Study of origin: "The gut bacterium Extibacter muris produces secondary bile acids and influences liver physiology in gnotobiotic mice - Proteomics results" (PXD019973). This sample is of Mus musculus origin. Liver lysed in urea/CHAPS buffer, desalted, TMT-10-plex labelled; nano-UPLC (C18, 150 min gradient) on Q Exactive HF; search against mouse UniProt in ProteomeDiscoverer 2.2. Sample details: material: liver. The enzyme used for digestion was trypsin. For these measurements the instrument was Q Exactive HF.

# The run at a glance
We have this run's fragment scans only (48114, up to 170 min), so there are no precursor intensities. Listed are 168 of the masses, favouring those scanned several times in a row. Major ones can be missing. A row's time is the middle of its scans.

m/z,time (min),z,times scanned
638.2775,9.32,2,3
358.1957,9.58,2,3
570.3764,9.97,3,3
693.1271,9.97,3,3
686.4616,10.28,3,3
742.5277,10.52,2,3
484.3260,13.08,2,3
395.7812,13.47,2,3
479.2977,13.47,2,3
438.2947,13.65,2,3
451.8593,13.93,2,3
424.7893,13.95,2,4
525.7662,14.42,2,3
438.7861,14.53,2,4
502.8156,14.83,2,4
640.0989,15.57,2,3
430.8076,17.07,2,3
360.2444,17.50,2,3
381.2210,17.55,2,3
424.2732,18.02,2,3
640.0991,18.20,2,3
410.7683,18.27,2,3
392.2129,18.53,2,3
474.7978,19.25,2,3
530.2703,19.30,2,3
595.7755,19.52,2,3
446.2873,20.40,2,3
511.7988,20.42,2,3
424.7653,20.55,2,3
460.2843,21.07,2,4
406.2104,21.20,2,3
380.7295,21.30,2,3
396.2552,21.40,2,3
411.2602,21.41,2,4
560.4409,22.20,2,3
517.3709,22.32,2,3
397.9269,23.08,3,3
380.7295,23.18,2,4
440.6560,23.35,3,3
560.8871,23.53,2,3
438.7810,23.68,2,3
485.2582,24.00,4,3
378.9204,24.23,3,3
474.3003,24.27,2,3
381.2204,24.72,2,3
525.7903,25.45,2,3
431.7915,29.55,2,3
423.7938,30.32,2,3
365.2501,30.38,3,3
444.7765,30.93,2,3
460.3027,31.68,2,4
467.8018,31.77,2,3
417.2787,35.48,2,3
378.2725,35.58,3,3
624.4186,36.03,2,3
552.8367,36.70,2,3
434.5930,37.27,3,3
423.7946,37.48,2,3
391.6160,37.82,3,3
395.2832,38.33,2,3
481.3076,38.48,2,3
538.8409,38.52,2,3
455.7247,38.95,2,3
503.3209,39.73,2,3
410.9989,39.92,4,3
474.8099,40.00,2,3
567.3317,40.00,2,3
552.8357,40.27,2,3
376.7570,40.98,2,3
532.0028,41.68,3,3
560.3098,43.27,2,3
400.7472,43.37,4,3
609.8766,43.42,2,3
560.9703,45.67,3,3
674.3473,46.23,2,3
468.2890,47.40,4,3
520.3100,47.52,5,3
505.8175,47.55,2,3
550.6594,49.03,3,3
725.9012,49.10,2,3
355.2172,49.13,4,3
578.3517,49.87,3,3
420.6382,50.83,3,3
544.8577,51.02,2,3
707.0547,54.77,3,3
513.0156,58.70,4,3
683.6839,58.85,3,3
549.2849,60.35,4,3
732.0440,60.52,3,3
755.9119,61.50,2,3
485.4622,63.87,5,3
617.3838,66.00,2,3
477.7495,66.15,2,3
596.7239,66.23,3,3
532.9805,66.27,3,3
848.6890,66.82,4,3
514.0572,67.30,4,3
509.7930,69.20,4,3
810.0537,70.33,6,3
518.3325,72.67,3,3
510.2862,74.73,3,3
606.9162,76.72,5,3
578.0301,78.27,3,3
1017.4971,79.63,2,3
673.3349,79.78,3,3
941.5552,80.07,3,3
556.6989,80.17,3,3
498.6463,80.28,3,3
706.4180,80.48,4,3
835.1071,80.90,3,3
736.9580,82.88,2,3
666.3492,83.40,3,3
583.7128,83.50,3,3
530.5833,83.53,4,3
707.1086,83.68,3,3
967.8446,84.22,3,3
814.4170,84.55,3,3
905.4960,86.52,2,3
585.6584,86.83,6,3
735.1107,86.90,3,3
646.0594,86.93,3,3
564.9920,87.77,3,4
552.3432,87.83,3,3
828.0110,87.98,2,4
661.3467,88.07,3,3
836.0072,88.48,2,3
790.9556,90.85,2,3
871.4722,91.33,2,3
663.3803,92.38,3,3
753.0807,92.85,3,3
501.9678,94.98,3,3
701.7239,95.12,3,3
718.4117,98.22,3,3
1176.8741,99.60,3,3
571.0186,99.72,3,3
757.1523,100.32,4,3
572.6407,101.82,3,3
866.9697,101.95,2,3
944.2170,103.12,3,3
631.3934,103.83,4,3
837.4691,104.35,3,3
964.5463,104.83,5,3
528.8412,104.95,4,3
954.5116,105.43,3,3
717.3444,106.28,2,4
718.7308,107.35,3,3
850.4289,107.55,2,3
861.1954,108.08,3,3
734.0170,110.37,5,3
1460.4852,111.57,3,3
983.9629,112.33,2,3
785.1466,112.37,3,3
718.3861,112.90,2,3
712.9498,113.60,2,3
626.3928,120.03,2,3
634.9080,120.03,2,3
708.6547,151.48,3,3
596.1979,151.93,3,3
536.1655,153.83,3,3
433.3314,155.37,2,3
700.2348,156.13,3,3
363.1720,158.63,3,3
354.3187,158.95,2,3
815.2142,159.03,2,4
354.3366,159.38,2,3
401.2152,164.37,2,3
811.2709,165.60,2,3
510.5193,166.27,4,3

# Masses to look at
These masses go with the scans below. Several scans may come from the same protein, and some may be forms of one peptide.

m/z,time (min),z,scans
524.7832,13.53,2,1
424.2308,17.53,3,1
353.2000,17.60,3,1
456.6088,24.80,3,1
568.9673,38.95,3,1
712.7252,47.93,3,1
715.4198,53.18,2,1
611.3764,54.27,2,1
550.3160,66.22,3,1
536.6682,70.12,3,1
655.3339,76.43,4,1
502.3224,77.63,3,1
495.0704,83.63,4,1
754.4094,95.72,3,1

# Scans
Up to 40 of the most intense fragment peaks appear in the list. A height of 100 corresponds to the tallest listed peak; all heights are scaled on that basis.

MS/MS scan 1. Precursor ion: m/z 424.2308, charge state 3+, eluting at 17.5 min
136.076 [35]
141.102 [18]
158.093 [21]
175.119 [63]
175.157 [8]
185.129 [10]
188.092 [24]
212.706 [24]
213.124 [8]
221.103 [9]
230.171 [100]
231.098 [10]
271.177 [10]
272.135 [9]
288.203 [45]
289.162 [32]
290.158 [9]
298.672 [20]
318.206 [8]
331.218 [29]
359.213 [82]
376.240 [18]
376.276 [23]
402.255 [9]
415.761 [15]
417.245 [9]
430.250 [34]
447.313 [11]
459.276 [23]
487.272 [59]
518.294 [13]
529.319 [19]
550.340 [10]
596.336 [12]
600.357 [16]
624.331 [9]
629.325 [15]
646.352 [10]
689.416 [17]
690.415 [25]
Fragment ions: y1 at 175.12, y2 at 288.20, y3 at 417.25, y4 at 518.29, y5 at 646.35, b1 at 359.21, b2 at 487.27, b3 at 624.33, y1-NH3 at 158.09, y2-NH3 at 271.18, y5-NH3 at 629.33, a1 at 331.22, a2 at 459.28, a3 at 596.34, int. TE at 231.10, tag ion at 230.17
Peptide matches: {"[TMT6plex]-EQHQTEIR as its M+1 isotope": "confident"}

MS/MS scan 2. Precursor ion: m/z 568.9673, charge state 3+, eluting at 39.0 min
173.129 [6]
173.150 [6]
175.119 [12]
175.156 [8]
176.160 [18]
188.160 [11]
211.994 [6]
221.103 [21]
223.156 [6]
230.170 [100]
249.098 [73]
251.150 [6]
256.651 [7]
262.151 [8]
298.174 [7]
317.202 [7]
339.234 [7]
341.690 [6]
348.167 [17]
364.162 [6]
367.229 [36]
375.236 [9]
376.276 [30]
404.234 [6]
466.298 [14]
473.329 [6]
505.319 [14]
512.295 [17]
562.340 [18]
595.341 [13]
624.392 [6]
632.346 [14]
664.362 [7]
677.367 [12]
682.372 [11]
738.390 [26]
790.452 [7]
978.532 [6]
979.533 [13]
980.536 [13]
Fragment ions: y1 at 175.12, y2 at 262.15, y3 at 375.24, y4 at 512.30, y4++ at 256.65, y6 at 738.39, b1 at 367.23, b2 at 466.30, b3 at 595.34, b3++ at 298.17, b4 at 682.37, b4++ at 341.69, b4-H2O at 664.36, a1 at 339.23, int. PEH at 364.16, tag ion at 230.17
Peptide matches: {"[TMT6plex]-HVESIGDPEHISR": "confident"}

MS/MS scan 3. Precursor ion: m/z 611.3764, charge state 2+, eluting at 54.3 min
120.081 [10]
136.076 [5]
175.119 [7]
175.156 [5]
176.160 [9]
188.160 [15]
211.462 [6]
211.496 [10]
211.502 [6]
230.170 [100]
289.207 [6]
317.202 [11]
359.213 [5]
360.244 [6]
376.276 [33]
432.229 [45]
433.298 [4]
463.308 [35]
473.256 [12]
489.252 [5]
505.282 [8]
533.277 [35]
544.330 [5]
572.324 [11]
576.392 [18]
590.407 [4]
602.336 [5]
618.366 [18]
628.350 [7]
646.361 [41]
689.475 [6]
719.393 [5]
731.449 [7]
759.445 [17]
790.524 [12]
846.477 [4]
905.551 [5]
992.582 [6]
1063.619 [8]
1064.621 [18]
Fragment ions: y1 at 376.28, y2 at 463.31, y3 at 576.39, y4 at 689.48, y5 at 790.52, y6 at 905.55, b1 at 317.20, b2 at 432.23, b3 at 533.28, b4 at 646.36, b5 at 759.45, b6 at 846.48, b4-H2O at 628.35, a1 at 289.21, a3 at 505.28, a4 at 618.37, a5 at 731.45, tag ion at 230.17
Peptide matches: {"[TMT6plex]-SDTLISK[TMT6plex]": "confident"}

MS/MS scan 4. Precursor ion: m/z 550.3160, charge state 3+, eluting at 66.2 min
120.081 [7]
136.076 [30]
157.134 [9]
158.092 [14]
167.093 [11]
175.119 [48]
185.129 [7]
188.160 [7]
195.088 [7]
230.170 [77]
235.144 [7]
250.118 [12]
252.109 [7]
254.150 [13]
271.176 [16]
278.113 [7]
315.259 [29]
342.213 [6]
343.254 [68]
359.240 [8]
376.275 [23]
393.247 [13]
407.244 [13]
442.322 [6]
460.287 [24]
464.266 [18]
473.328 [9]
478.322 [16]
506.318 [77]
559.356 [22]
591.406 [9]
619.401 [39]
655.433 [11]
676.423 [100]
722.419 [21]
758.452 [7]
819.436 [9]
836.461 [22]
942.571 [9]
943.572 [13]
Fragment ions: y1 at 175.12, y3 at 359.24, y4 at 460.29, y5 at 559.36, y6 at 722.42, y7 at 836.46, b1 at 343.25, b2 at 506.32, b3 at 619.40, b4 at 676.42, b5++ at 407.24, b6++ at 464.27, y1-NH3 at 158.09, y2-NH3 at 271.18, y3-NH3 at 342.21, y7-NH3 at 819.44, a1 at 315.26, a2 at 478.32, a3 at 591.41, int. AI-CO at 157.13, int. GH-CO at 167.09, int. AI at 185.13, int. GH at 195.09, int. NY-CO at 250.12, int. HN at 252.11, int. NY at 278.11, immonium Y at 136.08, tag ion at 230.17
Peptide matches: {"[TMT6plex]-LYLGHNYVTAIR": "confident"}

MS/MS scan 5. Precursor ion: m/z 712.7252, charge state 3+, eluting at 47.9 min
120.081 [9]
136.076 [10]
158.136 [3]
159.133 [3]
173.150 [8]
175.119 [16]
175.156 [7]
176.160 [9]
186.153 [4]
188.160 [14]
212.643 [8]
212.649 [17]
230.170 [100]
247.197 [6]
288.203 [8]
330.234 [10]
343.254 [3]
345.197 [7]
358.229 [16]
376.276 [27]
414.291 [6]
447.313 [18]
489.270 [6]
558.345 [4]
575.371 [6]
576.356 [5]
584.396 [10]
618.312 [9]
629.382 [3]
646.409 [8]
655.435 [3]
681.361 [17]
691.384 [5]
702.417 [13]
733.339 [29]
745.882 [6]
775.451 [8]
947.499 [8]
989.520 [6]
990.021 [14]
Fragment ions: y1 at 376.28, y2 at 447.31, y3 at 575.37, y4 at 646.41, y5 at 775.45, y7 at 947.50, y9++ at 702.42, b1 at 358.23, b2 at 489.27, b3 at 618.31, b4 at 733.34, b8++ at 681.36, b9++ at 745.88, y3-NH3 at 558.35, y4-NH3 at 629.38, a1 at 330.23, tag ion at 230.17
Peptide matches: {"[TMT6plex]-QMEDVK[TMT6plex]GDEAQAK[TMT6plex]": "confident"}

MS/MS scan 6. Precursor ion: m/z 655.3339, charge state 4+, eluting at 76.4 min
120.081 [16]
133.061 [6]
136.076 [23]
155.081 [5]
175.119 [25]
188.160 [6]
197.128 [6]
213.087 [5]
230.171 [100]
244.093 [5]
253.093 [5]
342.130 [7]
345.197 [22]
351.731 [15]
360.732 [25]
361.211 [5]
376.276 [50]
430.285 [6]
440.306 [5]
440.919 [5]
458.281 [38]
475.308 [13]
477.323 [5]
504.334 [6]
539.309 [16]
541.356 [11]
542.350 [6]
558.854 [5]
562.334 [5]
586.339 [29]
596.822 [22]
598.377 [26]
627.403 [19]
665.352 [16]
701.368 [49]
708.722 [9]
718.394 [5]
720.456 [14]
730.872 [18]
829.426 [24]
Fragment ions: y1 at 175.12, y4 at 720.46, y4++ at 360.73, y7++ at 539.31, y8++ at 596.82, y9++ at 665.35, y10++ at 730.87, b1 at 345.20, b2 at 458.28, b3 at 586.34, b4 at 701.37, b5 at 829.43, y4-H2O++ at 351.73, a2 at 430.29, int. QD at 244.09, int. HD at 253.09, tag ion at 230.17
Peptide matches: {"[TMT6plex]-DLQDQLSEMHDELDSTK[TMT6plex]R": "confident"}

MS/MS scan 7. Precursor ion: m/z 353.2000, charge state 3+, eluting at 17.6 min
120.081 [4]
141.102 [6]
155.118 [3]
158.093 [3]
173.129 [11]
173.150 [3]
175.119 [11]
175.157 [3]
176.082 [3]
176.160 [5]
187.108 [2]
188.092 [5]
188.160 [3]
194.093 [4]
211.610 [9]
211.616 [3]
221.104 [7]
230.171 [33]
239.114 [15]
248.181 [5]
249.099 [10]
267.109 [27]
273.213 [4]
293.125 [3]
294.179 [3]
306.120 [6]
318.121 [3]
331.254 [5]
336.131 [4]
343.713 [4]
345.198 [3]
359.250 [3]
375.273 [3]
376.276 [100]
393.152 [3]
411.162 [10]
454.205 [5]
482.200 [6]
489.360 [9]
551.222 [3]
Fragment ions: y1 at 376.28, y2 at 489.36, b2 at 267.11, b4 at 411.16, b5 at 482.20, y1-NH3 at 359.25, b2-H2O at 249.10, b3-H2O at 336.13, b4-H2O at 393.15, b6-H2O at 551.22, a2 at 239.11, a5 at 454.21, tag ion at 230.17
Peptide matches: {"HESGASIK[TMT6plex]": "confident"}

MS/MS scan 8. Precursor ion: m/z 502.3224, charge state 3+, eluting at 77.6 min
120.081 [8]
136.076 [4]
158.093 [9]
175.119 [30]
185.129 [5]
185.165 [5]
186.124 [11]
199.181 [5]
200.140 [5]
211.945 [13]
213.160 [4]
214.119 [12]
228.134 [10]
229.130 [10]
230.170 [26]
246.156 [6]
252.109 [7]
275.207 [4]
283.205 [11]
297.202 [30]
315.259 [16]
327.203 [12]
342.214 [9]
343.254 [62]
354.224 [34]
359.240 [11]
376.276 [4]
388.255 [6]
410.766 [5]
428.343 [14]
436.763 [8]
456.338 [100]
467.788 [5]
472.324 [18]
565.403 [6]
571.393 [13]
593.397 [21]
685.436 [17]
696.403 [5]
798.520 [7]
Fragment ions: y1 at 175.12, y2 at 246.16, y3 at 359.24, y4 at 472.32, y5 at 571.39, y6 at 685.44, y7 at 798.52, b1 at 343.25, b2 at 456.34, b3 at 593.40, b3++ at 297.20, b4++ at 354.22, b5++ at 410.77, b6++ at 467.79, y1-NH3 at 158.09, y2-NH3 at 229.13, y3-NH3 at 342.21, a1 at 315.26, a2 at 428.34, a3 at 565.40, int. LA at 185.13, int. VI-CO at 185.17, int. NV-CO at 186.12, int. NL-CO at 200.14, int. VI at 213.16, int. NV at 214.12, int. NL at 228.13, int. HN at 252.11, int. LNV at 327.20, tag ion at 230.17
Peptide matches: {"[TMT6plex]-LIHNLNVILAR": "confident"}

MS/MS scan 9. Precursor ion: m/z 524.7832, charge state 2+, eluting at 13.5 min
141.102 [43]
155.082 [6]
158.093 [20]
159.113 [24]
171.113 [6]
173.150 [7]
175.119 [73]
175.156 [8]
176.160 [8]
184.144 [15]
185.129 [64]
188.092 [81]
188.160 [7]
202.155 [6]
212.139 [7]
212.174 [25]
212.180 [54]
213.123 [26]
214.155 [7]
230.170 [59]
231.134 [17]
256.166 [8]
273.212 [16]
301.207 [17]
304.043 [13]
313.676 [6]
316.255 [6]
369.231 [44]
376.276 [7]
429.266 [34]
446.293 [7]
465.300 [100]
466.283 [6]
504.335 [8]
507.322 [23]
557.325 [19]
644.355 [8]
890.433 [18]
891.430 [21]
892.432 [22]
Fragment ions: y1 at 175.12, b1 at 301.21, b2 at 429.27, b3 at 557.33, b4 at 644.36, y1-NH3 at 158.09, a1 at 273.21, tag ion at 230.17
Peptide matches: {"[TMT6plex]-AQQSTER": "possible"}

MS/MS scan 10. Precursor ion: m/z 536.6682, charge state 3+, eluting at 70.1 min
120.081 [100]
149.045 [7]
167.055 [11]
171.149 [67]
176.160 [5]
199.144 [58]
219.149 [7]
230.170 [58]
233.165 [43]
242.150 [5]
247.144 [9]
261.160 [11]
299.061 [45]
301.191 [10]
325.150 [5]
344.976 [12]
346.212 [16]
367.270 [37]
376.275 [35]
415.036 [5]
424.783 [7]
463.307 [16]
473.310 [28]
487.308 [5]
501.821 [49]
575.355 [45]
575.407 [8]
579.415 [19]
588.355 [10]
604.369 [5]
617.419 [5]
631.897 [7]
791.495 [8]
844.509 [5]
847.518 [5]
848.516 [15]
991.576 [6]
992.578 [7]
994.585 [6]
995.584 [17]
Fragment ions: nothing assigned
Peptide matches: unassigned

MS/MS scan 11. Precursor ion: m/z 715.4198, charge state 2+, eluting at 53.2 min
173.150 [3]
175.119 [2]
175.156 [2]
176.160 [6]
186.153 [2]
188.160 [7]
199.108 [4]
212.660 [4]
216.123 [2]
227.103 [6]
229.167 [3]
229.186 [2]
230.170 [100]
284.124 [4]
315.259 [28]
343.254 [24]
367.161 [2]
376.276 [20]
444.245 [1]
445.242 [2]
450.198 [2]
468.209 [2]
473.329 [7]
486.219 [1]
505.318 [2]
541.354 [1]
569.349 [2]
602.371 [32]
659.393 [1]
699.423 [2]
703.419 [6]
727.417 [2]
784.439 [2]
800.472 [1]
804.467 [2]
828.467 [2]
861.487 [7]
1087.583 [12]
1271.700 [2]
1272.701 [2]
Fragment ions: y1 at 376.28, y2 at 505.32, y3 at 602.37, y4 at 703.42, y5 at 804.47, y6 at 861.49, y8 at 1087.58, b1 at 343.25, b3 at 569.35, b5 at 727.42, b6 at 828.47, a1 at 315.26, a3 at 541.35, a5 at 699.42, a6 at 800.47, int. TP at 199.11, int. PE at 227.10, int. PEG at 284.12, int. PEGTT at 486.22, tag ion at 230.17
Peptide matches: {"[TMT6plex]-LPEGTTPEK[TMT6plex]": "confident"}

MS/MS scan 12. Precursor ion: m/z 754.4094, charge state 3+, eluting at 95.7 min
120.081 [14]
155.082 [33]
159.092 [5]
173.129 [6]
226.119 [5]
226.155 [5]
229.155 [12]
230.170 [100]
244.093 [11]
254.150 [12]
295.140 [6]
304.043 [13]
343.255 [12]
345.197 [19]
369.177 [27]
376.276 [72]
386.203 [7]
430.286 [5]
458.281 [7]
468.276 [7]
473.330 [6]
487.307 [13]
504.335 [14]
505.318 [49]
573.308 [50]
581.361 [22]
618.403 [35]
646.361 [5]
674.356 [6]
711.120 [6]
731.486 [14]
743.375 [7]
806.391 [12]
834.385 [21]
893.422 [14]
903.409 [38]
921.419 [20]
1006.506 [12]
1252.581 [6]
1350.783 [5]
Fragment ions: y1 at 376.28, y2 at 505.32, y3 at 618.40, y4 at 731.49, b1 at 345.20, b2 at 458.28, b3 at 573.31, b4 at 674.36, b5 at 834.39, b6 at 921.42, y2-H2O at 487.31, b6-H2O at 903.41, a2 at 430.29, a4 at 646.36, a5 at 806.39, a6 at 893.42, int. PG at 155.08, int. DQ at 244.09, int. PGV at 254.15, int. PGVD at 369.18, tag ion at 230.17
Peptide matches: {"[TMT6plex]-DIDTC[Carbamidomethyl]SIPGVDQLIEK[TMT6plex]": "confident"}

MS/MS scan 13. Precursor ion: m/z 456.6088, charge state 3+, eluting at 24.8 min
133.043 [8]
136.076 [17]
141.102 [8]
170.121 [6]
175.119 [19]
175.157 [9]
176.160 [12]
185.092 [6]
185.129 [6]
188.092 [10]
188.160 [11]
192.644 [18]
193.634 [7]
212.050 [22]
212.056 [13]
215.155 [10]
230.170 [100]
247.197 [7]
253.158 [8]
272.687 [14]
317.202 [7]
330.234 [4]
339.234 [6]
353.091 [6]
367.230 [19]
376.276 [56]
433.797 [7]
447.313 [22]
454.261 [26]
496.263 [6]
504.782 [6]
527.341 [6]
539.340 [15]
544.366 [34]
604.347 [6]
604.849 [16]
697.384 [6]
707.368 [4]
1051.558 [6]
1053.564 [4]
Fragment ions: y1 at 376.28, y2 at 447.31, y3 at 544.37, y3++ at 272.69, b1 at 367.23, b2 at 454.26, y3-NH3 at 527.34, b5-H2O at 707.37, a1 at 339.23, tag ion at 230.17
Peptide matches: {"[TMT6plex]-HSPSSPPAK[TMT6plex] as its M+2 isotope": "probable"}

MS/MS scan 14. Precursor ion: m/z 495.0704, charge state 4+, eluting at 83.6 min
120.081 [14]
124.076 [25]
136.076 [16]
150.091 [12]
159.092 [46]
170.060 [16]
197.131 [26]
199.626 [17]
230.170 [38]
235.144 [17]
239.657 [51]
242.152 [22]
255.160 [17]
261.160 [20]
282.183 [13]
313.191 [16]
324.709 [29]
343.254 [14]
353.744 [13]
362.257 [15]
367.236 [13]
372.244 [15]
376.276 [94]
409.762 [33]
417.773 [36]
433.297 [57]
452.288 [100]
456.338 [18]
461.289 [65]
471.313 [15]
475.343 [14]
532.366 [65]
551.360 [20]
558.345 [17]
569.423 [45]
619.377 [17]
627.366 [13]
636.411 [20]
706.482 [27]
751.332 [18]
Fragment ions: y1 at 376.28, y2 at 475.34, y3 at 532.37, b1 at 343.25, b2 at 456.34, b3 at 569.42, b4 at 706.48, b4++ at 353.74, b5++ at 417.77, b6++ at 461.29, b6-H2O++ at 452.29, int. LAG at 242.15, tag ion at 230.17
Peptide matches: {"[TMT6plex]-LLIHQSLAGGIIGVK[TMT6plex]": "confident"}

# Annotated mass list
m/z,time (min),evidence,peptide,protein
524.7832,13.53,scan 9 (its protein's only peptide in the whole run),[TMT6plex]-AQQSTER (uncertain),"Nrbf2, if the peptide is right (rests on one peptide)"
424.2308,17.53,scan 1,[TMT6plex]-EQHQTEIR as its M+1 isotope,Cgnl1
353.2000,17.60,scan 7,HESGASIK[TMT6plex],Hnrnpk
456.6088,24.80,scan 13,[TMT6plex]-HSPSSPPAK[TMT6plex] as its M+2 isotope,Cgnl1
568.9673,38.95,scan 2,[TMT6plex]-HVESIGDPEHISR,Lrpap1
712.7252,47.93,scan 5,[TMT6plex]-QMEDVK[TMT6plex]GDEAQAK[TMT6plex],Cgnl1
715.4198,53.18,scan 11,[TMT6plex]-LPEGTTPEK[TMT6plex],Tf
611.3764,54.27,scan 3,[TMT6plex]-SDTLISK[TMT6plex],Lrpap1
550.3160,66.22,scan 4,[TMT6plex]-LYLGHNYVTAIR,Tf
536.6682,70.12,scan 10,unlabelled,-
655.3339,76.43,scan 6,[TMT6plex]-DLQDQLSEMHDELDSTK[TMT6plex]R,Cgnl1
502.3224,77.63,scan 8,[TMT6plex]-LIHNLNVILAR,Lrpap1
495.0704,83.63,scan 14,[TMT6plex]-LLIHQSLAGGIIGVK[TMT6plex],Hnrnpk
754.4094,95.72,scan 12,[TMT6plex]-DIDTC[Carbamidomethyl]SIPGVDQLIEK[TMT6plex],Cgnl1

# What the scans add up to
- Scans 1, 5, 6, 12 and 13: 5 peptides of Cingulin-like protein 1 (Cgnl1, Q6AW69). These scans cover residues 345-360, 439-447, 690-715 and 847-859 of its 1297 residues.
- Scans 2, 3 and 8: 3 peptides of Alpha-2-macroglobulin receptor-associated protein (Lrpap1, P55302). These scans cover residues 114-124, 217-223 and 310-322 of its 360 residues.
- Scans 4 and 11: 2 peptides of Serotransferrin (Tf, Q921I1). These scans cover residues 332-343 and 659-667 of its 697 residues.
- Scans 7 and 14: 2 peptides of Heterogeneous nuclear ribonucleoprotein K (Hnrnpk, P61979). These scans cover residues 149-163 and 415-422 of its 463 residues.